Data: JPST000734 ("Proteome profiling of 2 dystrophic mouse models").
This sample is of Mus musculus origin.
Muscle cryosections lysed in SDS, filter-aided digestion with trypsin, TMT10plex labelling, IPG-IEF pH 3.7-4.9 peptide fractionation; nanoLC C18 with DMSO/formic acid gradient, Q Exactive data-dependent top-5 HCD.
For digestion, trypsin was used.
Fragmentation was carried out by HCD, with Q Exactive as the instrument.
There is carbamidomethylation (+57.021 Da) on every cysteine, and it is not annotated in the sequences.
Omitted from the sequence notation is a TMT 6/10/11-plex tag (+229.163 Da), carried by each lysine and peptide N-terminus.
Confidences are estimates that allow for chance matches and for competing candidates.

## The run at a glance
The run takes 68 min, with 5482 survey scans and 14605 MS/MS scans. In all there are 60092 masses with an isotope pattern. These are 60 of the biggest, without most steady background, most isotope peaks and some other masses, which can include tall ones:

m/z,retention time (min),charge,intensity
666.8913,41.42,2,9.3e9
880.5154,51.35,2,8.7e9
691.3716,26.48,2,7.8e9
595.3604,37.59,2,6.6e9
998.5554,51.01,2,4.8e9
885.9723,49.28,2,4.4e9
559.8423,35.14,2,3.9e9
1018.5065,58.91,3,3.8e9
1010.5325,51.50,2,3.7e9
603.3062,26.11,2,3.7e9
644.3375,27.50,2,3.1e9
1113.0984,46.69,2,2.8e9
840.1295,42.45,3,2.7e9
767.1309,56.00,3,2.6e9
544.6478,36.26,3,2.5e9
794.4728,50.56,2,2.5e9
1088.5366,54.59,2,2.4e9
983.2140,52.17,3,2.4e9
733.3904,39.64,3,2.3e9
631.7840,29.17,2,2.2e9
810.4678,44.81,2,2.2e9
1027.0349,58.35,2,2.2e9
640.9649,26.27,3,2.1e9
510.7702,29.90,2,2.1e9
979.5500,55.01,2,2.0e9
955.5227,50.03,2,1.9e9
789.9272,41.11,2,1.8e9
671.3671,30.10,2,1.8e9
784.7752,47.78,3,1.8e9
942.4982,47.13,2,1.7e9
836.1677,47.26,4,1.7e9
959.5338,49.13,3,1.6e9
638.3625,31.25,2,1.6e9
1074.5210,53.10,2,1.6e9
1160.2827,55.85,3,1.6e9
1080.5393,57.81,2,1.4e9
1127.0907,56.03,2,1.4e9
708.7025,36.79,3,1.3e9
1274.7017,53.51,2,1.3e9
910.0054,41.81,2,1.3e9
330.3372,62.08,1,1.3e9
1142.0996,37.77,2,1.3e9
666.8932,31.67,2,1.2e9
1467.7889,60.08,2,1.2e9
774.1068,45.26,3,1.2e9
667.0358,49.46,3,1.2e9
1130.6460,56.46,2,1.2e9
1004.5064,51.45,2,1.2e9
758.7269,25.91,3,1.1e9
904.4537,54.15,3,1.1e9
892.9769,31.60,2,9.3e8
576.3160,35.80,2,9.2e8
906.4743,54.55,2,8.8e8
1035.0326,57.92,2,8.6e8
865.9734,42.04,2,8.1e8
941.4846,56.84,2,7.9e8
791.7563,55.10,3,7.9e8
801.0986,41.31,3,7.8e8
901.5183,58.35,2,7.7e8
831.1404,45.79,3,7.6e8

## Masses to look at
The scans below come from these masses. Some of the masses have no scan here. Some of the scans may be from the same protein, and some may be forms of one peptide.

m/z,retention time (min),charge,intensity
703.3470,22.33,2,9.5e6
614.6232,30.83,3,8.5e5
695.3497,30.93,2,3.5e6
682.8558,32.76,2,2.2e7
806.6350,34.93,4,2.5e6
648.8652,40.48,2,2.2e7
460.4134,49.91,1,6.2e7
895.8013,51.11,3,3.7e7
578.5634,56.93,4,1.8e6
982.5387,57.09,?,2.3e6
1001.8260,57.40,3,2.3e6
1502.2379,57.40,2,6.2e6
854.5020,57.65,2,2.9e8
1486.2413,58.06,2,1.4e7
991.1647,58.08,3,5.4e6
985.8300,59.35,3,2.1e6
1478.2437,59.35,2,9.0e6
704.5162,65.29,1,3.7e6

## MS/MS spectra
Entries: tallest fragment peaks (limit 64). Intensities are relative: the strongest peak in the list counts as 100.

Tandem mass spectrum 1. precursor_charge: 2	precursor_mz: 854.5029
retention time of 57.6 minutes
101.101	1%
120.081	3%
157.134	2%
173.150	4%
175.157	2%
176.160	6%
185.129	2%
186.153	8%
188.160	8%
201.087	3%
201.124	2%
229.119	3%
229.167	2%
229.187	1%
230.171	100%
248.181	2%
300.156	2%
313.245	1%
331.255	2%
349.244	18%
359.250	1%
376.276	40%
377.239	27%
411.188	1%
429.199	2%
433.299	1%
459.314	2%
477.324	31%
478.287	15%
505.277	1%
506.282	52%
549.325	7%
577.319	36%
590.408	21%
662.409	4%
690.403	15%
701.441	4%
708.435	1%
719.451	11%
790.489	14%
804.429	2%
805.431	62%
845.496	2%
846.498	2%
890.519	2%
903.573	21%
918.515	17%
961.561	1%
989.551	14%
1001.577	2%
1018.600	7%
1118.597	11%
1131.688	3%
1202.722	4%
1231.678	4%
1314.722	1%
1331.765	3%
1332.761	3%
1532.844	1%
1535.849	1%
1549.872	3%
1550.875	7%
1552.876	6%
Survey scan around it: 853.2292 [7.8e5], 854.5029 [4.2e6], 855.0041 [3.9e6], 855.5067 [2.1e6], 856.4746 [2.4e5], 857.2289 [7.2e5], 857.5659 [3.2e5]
Fragment ions:
* 120.081 = imm F
* 157.134 = internal-AL-CO
* 185.129 = internal-AL
* 201.087 = internal-EA
* 201.124 = internal-LD-CO
* 229.119 = internal-LD
* 230.171 = cleaved tag
* 300.156 = internal-ALD
* 349.244 = a1
* 359.250 = y1-NH3
* 376.276 = y1
* 377.239 = b1
* 429.199 = internal-EALD
* 459.314 = y2-H2O
* 477.324 = y2
* 478.287 = a2
* 506.282 = b2
* 549.325 = a3
* 577.319 = b3
* 590.408 = y3
* 662.409 = a4
* 690.403 = b4
* 701.441 = y4-H2O
* 719.451 = y4
* 790.489 = y5
* 805.431 = b5
* 845.496 = parent-H2O++
* 890.519 = a6
* 903.573 = y6
* 918.515 = b6
* 961.561 = a7
* 989.551 = b7
* 1001.577 = y7-NH3
* 1018.600 = y7
* 1118.597 = b8
* 1131.688 = y8
* 1202.722 = y9
* 1231.678 = b9
* 1314.722 = b10-H2O
* 1331.765 = y10
* 1332.761 = y10 13C
Peptide: FEALDLAELTK
Match confidence: 0.99

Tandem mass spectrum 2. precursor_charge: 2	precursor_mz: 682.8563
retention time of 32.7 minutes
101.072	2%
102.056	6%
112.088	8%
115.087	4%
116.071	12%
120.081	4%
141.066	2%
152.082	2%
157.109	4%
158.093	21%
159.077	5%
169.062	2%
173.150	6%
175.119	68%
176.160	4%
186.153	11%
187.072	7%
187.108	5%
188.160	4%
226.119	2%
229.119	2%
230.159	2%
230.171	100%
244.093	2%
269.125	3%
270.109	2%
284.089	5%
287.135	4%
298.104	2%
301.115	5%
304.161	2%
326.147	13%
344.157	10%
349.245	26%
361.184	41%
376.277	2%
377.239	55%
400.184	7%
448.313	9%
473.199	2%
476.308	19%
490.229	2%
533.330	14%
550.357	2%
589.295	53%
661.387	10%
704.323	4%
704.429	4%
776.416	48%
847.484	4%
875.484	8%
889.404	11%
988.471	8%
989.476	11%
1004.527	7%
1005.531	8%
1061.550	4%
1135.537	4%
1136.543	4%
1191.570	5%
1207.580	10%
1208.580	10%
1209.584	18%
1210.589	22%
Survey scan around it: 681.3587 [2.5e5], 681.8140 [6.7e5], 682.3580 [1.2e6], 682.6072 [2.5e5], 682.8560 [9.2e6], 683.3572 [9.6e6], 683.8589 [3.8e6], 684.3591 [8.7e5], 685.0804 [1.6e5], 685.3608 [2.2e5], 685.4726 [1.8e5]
Fragment ions:
* 101.072 = imm Q
* 102.056 = imm E
* 112.088 = imm R-NH3
* 120.081 = imm F
* 157.109 = y1-H2O
* 158.093 = y1-NH3
* 159.077 = internal-EG-CO
* 169.062 = internal-EG-H2O
* 175.119 = y1
* 187.072 = internal-EG
* 229.119 = internal-VE
* 230.171 = cleaved tag
* 244.093 = internal-QD
* 287.135 = y2-NH3
* 301.115 = internal-GQD
* 304.161 = y2
* 344.157 = y3-NH3
* 349.245 = a1
* 361.184 = y3
* 377.239 = b1
* 400.184 = internal-VGQD
* 448.313 = a2
* 473.199 = y4-NH3
* 476.308 = b2
* 490.229 = y4
* 533.330 = b3
* 589.295 = y5
* 661.387 = b4
* 704.323 = y6
* 776.416 = b5
* 847.484 = a6
* 875.484 = b6
* 889.404 = y8
* 988.471 = y9
* 1004.527 = b7
* 1005.531 = b7 13C
* 1061.550 = b8
Peptide: FVGQDVEGER
Match confidence: 0.99

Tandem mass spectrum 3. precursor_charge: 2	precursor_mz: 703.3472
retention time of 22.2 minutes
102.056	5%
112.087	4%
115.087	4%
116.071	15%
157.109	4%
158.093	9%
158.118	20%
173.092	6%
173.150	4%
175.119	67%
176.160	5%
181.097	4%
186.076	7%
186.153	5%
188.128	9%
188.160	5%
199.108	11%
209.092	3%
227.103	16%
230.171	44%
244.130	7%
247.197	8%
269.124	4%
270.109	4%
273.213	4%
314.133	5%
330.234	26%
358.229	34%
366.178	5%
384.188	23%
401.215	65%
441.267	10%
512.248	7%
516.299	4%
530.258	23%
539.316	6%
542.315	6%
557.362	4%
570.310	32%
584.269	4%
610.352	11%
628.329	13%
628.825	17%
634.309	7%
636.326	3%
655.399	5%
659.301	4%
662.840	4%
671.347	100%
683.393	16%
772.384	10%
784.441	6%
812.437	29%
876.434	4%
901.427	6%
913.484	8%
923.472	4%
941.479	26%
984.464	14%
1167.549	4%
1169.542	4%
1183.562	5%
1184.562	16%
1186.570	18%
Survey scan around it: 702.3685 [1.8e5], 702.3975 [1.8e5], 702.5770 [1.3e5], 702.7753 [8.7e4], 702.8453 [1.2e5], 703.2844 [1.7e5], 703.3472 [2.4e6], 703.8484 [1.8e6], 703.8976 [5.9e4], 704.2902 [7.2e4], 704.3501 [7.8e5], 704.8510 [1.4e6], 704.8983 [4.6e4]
Fragment ions:
* 102.056 = imm E
* 112.087 = imm R-NH3
* 157.109 = y1-H2O
* 158.093 = y1-NH3
* 175.119 = y1
* 230.171 = cleaved tag
* 330.234 = a1
* 358.229 = b1
* 384.188 = y3-NH3
* 401.215 = y3
* 441.267 = b2-CH4SO
* 512.248 = y4-H2O
* 530.258 = y4
* 570.310 = b3-CH4SO
* 634.309 = b3
* 659.301 = y5
* 671.347 = parent-CH4SO++
* 683.393 = b4-CH4SO
* 772.384 = y6
* 812.437 = b5-CH4SO
* 876.434 = b5
* 901.427 = y7
* 941.479 = b6-CH4SO
* 984.464 = y8-CH4SO
Peptide: QM(ox)EIEEPER
Match confidence: 0.99

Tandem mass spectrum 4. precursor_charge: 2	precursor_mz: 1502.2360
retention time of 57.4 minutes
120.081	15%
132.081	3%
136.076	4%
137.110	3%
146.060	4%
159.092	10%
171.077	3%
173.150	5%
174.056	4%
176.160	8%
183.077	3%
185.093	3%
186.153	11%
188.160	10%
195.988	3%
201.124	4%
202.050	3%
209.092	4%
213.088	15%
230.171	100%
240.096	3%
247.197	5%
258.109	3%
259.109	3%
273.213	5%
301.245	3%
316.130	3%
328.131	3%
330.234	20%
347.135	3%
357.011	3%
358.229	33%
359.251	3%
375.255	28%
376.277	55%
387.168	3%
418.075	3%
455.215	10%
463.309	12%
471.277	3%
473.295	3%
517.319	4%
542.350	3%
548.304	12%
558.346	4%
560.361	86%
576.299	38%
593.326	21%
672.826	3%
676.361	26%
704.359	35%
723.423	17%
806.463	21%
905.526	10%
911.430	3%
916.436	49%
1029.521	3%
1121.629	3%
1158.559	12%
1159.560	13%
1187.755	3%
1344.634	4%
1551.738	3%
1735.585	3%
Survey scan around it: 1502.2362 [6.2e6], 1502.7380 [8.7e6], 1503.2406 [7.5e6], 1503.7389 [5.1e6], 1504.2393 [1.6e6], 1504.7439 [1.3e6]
Fragment ions:
* 120.081 = imm F
* 136.076 = imm Y
* 159.092 = imm W
* 185.093 = internal-PS
* 213.088 = internal-PD
* 230.171 = cleaved tag
* 240.096 = internal-EQ-H2O
* 258.109 = internal-EQ
* 316.130 = internal-EW
* 330.234 = a1
* 347.135 = internal-W(diox)Q
* 358.229 = b1
* 359.251 = y1-NH3
* 376.277 = y1
* 387.168 = internal-EWA
* 455.215 = internal-PDIE
* 463.309 = y2
* 542.350 = y3-H2O
* 548.304 = a2
* 560.361 = y3
* 576.299 = b2
* 676.361 = a3
* 704.359 = b3
* 723.423 = y4
* 806.463 = y5-CH4SO
* 905.526 = y6-CH4SO
* 916.436 = b5
* 1029.521 = b6
* 1158.559 = b7
* 1159.560 = b7 13C
* 1344.634 = b8
Peptide: QW(diox)QPDIEWAEQFSGAVM(ox)YPSK
Match confidence: 0.90

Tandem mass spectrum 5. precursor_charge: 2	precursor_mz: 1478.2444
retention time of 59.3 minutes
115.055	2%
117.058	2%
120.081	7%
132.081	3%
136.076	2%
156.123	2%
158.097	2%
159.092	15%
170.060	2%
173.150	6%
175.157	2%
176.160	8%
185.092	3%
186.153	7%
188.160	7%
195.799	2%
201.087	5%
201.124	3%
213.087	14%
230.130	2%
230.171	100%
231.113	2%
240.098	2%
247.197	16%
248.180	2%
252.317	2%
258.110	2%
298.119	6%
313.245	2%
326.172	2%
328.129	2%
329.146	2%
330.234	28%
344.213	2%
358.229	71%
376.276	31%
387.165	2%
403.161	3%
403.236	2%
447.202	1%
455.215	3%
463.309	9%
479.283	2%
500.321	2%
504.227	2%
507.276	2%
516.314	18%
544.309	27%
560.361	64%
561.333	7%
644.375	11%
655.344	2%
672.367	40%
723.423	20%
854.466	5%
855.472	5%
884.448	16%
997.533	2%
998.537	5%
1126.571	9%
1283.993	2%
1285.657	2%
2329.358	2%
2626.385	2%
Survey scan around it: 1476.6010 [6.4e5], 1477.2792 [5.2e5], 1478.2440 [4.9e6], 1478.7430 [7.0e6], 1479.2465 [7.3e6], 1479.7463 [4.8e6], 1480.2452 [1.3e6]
Relative to scan 4, the neutral mass is about 47.98 Da lighter. Shared peaks include scan 4's b1, y1, y2, y3 and y4.
Fragment ions:
* 120.081 = imm F
* 136.076 = imm Y
* 159.092 = imm W
* 185.092 = internal-PS
* 201.087 = internal-AE
* 213.087 = internal-PD
* 230.171 = cleaved tag
* 240.098 = internal-EQ-H2O
* 258.110 = internal-EQ
* 326.172 = internal-PDI
* 329.146 = internal-AEQ
* 330.234 = a1
* 358.229 = b1
* 376.276 = y1
* 387.165 = internal-EWA
* 455.215 = internal-PDIE
* 463.309 = y2
* 516.314 = a2
* 544.309 = b2
* 560.361 = y3
* 644.375 = a3
* 655.344 = b3-NH3
* 672.367 = b3
* 723.423 = y4
* 854.466 = y5
* 855.472 = y5 13C
* 884.448 = b5
* 997.533 = b6
* 1126.571 = b7
Peptide: QWQPDIEWAEQFSGAVMYPSK
Match confidence: 0.99

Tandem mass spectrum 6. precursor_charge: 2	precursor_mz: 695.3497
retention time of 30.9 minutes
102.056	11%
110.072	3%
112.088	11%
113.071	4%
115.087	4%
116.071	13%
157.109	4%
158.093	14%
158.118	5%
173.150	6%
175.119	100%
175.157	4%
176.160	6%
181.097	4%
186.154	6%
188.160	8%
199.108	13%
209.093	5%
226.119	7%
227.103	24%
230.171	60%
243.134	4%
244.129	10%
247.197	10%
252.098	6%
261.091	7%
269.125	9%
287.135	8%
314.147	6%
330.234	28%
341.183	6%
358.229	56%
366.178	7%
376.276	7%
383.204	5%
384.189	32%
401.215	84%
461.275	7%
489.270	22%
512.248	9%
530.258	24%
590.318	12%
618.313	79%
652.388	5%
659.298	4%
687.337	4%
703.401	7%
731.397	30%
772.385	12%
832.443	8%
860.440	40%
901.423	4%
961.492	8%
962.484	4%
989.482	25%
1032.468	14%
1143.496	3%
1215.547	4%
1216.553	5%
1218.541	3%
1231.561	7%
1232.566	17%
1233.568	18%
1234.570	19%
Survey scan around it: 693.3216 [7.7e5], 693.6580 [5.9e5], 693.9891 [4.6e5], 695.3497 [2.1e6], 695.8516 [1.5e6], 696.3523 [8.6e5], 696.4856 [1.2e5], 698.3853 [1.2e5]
Relative to scan 3, this peptide measures about 16.00 Da lighter. The peaks in common include scan 3's b1, y1, y3, y4, y5, y6 and y7. Moved by the same mass: scan 3's b3 to 618.313, b5 to 860.440.
Fragment ions:
* 102.056 = imm E
* 112.088 = imm R-NH3
* 157.109 = y1-H2O
* 158.093 = y1-NH3
* 175.119 = y1
* 199.108 = internal-EP-CO
* 209.093 = internal-EP-H2O
* 227.103 = internal-EP
* 230.171 = cleaved tag
* 243.134 = internal-EI
* 261.091 = internal-ME
* 287.135 = y2-NH3
* 330.234 = a1
* 358.229 = b1
* 383.204 = y3-H2O
* 384.189 = y3-NH3
* 401.215 = y3
* 461.275 = a2
* 489.270 = b2
* 512.248 = y4-H2O
* 530.258 = y4
* 590.318 = a3
* 618.313 = b3
* 659.298 = y5
* 703.401 = a4
* 731.397 = b4
* 772.385 = y6
* 832.443 = a5
* 860.440 = b5
* 901.423 = y7
* 961.492 = a6
* 989.482 = b6
* 1032.468 = y8
Peptide: QMEIEEPER
Match confidence: 0.99

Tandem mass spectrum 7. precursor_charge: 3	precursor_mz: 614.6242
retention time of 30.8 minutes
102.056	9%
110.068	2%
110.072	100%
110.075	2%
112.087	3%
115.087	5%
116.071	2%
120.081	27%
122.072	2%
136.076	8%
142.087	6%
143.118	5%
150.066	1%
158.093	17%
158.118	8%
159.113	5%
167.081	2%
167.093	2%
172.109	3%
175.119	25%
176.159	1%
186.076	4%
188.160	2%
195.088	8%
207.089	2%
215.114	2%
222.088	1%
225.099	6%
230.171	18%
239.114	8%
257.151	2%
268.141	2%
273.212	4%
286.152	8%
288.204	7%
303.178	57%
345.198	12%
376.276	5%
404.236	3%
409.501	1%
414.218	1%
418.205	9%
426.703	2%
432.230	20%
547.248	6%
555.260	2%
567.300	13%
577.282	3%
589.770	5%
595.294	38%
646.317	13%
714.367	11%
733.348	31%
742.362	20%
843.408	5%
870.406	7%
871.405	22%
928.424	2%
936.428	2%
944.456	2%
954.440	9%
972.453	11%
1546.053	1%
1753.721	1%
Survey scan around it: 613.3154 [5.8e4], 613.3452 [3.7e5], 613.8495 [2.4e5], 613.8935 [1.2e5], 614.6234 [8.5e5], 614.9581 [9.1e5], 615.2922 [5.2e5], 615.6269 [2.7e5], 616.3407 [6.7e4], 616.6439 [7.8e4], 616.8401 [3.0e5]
Fragment ions:
* 102.056 = imm E
* 110.072 = imm H
* 112.087 = imm R-NH3
* 120.081 = imm F
* 136.076 = imm Y
* 158.093 = y1-NH3
* 175.119 = y1
* 207.089 = internal-HS-H2O
* 215.114 = y2-NH3
* 225.099 = internal-HS
* 230.171 = cleaved tag
* 239.114 = internal-TH
* 286.152 = y3-NH3
* 303.178 = y3
* 345.198 = b1
* 404.236 = a2
* 414.218 = b2-H2O
* 418.205 = y4
* 426.703 = y8-H2O++
* 432.230 = b2
* 547.248 = y5
* 555.260 = b7++
* 567.300 = a3
* 577.282 = b3-H2O
* 589.770 = b8-H2O++
* 595.294 = b3
* 646.317 = y6
* 714.367 = a4
* 733.348 = y7
* 742.362 = b4
* 843.408 = a5
* 870.406 = y8
* 871.405 = b5
* 944.456 = a6
* 954.440 = b6-H2O
* 972.453 = b6
Peptide: DSYFETHSVEDAGR
Match confidence: 0.99

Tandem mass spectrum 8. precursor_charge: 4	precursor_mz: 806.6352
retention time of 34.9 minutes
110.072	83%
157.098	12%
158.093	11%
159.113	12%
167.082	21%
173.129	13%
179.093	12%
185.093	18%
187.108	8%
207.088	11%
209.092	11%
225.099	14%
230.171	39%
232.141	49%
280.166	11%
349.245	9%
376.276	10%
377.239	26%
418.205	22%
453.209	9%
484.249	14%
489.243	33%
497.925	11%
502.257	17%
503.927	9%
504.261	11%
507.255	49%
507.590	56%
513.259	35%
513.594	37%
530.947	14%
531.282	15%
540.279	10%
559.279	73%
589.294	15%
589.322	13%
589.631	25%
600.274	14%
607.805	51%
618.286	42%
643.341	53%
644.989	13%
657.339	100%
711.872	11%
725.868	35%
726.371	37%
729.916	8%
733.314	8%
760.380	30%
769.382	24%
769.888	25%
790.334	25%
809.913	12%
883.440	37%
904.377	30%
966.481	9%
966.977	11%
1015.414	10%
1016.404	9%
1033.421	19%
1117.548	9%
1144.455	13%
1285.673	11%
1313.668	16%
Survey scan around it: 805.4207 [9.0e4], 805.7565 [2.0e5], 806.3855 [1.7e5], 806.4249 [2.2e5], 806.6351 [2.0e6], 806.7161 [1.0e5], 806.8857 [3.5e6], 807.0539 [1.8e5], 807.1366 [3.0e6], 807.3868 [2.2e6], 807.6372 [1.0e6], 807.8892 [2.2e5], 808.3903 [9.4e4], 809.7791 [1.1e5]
Fragment ions:
* 110.072 = imm H
* 157.098 = internal-PS-CO
* 158.093 = y1-NH3
* 159.113 = internal-SV-CO
* 167.082 = internal-PS-H2O
* 185.093 = internal-PS
* 187.108 = internal-SV
* 207.088 = internal-HS-H2O
* 225.099 = internal-HS
* 230.171 = cleaved tag
* 232.141 = y2
* 349.245 = a1
* 377.239 = b1
* 418.205 = y4
* 453.209 = internal-HSVE
* 484.249 = b10+++
* 489.243 = y5
* 502.257 = b6++
* 513.259 = b11+++
* 513.594 = b11+++ 13C
* 559.279 = b7++
* 589.294 = b13+++
* 589.322 = b3
* 589.631 = b13+++ 13C
* 600.274 = y6-H2O
* 607.805 = b8++
* 618.286 = y6
* 657.339 = b9++
* 725.868 = b10++
* 726.371 = b10++ 13C
* 733.314 = y7
* 760.380 = b11-H2O++
* 769.382 = b11++
* 769.888 = b11++ 13C
* 790.334 = y8
* 809.913 = b12-H2O++
* 883.440 = b13++
* 904.377 = y9
* 966.481 = b15-H2O++
* 966.977 = b15-NH3++
* 1015.414 = y10-H2O
* 1033.421 = y10
* 1117.548 = b7
* 1144.455 = y11-NH3
* 1285.673 = a9
* 1313.668 = b9
Peptide: FPDREENPVHSVEPSIQENGDEAGEGR
Match confidence: 0.99

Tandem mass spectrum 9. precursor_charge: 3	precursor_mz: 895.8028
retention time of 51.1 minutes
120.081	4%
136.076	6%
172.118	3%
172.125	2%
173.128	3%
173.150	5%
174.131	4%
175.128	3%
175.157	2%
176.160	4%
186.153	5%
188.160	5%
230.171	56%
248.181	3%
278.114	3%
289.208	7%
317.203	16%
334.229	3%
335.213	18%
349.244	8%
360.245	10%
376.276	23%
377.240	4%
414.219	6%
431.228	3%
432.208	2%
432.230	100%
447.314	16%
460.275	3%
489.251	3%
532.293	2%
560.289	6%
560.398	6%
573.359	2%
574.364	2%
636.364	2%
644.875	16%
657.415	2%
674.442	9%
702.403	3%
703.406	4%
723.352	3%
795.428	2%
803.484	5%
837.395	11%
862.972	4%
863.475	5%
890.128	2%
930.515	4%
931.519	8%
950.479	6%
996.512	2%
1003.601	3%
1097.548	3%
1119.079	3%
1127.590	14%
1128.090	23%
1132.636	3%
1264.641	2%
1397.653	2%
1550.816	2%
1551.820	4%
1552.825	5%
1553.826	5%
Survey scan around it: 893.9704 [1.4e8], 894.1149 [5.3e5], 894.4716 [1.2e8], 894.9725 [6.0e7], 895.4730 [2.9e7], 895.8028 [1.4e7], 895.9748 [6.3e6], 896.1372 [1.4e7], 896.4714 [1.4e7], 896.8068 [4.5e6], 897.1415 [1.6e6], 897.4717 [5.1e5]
Fragment ions:
* 120.081 = imm F
* 136.076 = imm Y
* 230.171 = cleaved tag
* 278.114 = internal-YN
* 289.208 = a1
* 317.203 = b1
* 376.276 = y1
* 414.219 = b2-H2O
* 432.230 = b2
* 447.314 = y2
* 489.251 = b3
* 532.293 = a4
* 560.289 = b4
* 560.398 = y3
* 636.364 = y9-NH3++
* 644.875 = y9++
* 657.415 = y4-NH3
* 674.442 = y4
* 723.352 = b5
* 803.484 = y5
* 837.395 = b6
* 890.128 = parent-NH3+++
* 950.479 = b7
* 1003.601 = y7
* 1097.548 = b8
* 1119.079 = y18-NH3++
* 1127.590 = y18++
* 1128.090 = y18++ 13C
* 1132.636 = y8
* 1397.653 = b11
Peptide: SN(deam)GAYNIFANDRESIENLAK
Match confidence: 0.99

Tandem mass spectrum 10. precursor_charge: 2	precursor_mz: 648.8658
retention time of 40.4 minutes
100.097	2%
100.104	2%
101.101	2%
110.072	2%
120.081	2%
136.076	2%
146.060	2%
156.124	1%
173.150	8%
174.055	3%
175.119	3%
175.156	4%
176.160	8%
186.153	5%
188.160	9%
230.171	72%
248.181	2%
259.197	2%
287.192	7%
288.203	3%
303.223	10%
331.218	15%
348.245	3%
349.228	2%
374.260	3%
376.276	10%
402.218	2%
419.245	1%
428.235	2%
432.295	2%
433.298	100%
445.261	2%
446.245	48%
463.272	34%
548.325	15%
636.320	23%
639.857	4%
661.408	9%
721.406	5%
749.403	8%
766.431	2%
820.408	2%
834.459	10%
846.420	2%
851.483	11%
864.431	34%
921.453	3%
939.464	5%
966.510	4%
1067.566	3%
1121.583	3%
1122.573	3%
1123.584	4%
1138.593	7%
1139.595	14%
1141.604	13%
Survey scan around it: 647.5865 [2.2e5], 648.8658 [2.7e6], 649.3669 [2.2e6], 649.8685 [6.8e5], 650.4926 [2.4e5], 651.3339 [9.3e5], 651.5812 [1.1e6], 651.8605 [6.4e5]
Fragment ions:
* 230.171 = cleaved tag
* 303.223 = a1
* 331.218 = b1
* 376.276 = y1
* 428.235 = b2-H2O
* 433.298 = y2
* 446.245 = b2
* 548.325 = y3
* 636.320 = b3
* 639.857 = parent-H2O++
* 661.408 = y4
* 721.406 = a4
* 749.403 = b4
* 834.459 = y5-NH3
* 846.420 = b5-H2O
* 851.483 = y5
* 864.431 = b5
* 921.453 = b6
* 966.510 = y6
Peptide: TDW(kyn)LDGK
Match confidence: 0.90

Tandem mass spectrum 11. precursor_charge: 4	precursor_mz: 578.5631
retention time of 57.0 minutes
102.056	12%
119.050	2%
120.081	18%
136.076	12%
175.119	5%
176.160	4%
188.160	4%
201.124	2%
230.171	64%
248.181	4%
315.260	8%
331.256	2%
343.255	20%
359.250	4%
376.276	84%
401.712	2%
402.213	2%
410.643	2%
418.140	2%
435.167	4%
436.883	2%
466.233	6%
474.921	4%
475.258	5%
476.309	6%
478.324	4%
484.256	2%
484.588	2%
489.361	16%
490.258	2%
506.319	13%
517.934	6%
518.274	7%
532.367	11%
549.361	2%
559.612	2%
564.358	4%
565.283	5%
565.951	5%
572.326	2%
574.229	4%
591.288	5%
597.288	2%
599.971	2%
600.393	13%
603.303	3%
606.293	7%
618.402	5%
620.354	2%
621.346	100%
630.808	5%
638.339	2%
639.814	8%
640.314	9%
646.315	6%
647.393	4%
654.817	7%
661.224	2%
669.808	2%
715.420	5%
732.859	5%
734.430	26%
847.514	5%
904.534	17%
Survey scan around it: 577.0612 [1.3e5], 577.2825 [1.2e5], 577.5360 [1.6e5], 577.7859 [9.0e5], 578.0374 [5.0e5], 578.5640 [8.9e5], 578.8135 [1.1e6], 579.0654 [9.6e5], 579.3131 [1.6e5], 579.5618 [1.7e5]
Fragment ions:
* 102.056 = imm E
* 136.076 = imm Y
* 230.171 = cleaved tag
* 315.260 = a1
* 343.255 = b1
* 359.250 = y1-NH3
* 376.276 = y1
* 478.324 = a2
* 489.361 = y2
* 506.319 = b2
* 597.288 = y9-H2O++
* 600.393 = y3-H2O
* 606.293 = y9++
* 618.402 = y3
* 621.346 = b3
* 654.817 = y10++
* 715.420 = y4-NH3
* 732.859 = y12++
* 734.430 = b4
* 847.514 = b5
* 904.534 = b6
Peptide: LYDILGVPPGASENELK and a calcium ion in place of two protons (+37.947 Da), position not fixed by the fragments
Match confidence: 0.90

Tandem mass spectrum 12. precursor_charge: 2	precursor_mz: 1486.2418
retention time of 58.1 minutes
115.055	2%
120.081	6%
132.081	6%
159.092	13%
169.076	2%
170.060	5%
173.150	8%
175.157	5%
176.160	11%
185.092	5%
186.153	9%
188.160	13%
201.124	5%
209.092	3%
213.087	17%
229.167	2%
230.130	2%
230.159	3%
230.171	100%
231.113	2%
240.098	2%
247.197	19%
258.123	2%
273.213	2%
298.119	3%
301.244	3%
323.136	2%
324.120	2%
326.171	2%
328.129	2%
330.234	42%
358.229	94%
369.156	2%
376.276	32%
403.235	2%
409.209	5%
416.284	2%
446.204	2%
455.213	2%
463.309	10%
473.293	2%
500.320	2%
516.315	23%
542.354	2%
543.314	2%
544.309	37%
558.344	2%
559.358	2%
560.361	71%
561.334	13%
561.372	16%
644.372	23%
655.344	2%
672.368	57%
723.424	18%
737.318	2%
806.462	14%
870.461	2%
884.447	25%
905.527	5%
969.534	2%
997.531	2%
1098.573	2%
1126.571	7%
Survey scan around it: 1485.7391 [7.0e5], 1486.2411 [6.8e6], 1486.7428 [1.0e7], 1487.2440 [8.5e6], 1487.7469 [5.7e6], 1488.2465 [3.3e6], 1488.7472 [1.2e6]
Against scan 5, the neutral mass is about 15.99 Da heavier. Recurring here: scan 5's b3, b5, b6, b7, y1, y2, y3 and y4. Moved by the same mass: scan 5's y5 to 870.461.
Fragment ions:
* 120.081 = imm F
* 159.092 = imm W
* 185.092 = internal-PS
* 213.087 = internal-PD
* 230.130 = internal-WA-CO
* 230.171 = cleaved tag
* 258.123 = internal-WA
* 326.171 = internal-PDI
* 330.234 = a1
* 358.229 = b1
* 376.276 = y1
* 455.213 = internal-PDIE
* 463.309 = y2
* 516.315 = a2
* 542.354 = y3-H2O
* 544.309 = b2
* 560.361 = y3
* 644.372 = a3
* 655.344 = b3-NH3
* 672.368 = b3
* 723.424 = y4
* 806.462 = y5-CH4SO
* 870.461 = y5
* 884.447 = b5
* 905.527 = y6-CH4SO
* 969.534 = y6
* 997.531 = b6
* 1098.573 = a7
* 1126.571 = b7
Peptide: QWQPDIEWAEQFSGAVM(ox)YPSK
Match confidence: 0.99

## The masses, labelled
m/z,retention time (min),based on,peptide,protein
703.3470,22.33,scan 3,QM(ox)EIEEPER,Scn4a
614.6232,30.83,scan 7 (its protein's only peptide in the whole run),DSYFETHSVEDAGR,Ttc5 (rests on one peptide)
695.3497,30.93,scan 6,QMEIEEPER,Scn4a
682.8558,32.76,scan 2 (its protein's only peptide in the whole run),FVGQDVEGER,Ctps1 (rests on one peptide)
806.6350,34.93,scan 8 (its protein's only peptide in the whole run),FPDREENPVHSVEPSIQENGDEAGEGR,Hdlbp (rests on one peptide)
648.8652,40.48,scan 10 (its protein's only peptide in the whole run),TDW(kyn)LDGK,Ppif (or a close relative) (rests on one peptide)
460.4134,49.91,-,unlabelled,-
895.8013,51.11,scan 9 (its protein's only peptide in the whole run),SN(deam)GAYNIFANDRESIENLAK,Nid1 (rests on one peptide)
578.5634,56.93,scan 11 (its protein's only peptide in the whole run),LYDILGVPPGASENELK with a calcium ion in place of two protons (+37.947 Da); the site is not settled,Dnaja2 (rests on one peptide)
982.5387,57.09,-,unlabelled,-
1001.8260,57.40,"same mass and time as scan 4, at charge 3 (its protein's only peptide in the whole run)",QW(diox)QPDIEWAEQFSGAVM(ox)YPSK,Ndufs2 (rests on one peptide)
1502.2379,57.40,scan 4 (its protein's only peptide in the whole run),QW(diox)QPDIEWAEQFSGAVM(ox)YPSK,Ndufs2 (rests on one peptide)
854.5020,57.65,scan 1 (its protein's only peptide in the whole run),FEALDLAELTK,Fundc2 (rests on one peptide)
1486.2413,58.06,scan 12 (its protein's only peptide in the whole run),QWQPDIEWAEQFSGAVM(ox)YPSK,Ndufs2 (rests on one peptide)
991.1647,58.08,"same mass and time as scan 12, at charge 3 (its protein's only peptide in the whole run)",QWQPDIEWAEQFSGAVM(ox)YPSK,Ndufs2 (rests on one peptide)
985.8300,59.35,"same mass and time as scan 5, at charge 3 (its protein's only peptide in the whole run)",QWQPDIEWAEQFSGAVMYPSK,Ndufs2 (rests on one peptide)
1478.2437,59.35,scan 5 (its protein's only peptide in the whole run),QWQPDIEWAEQFSGAVMYPSK,Ndufs2 (rests on one peptide)
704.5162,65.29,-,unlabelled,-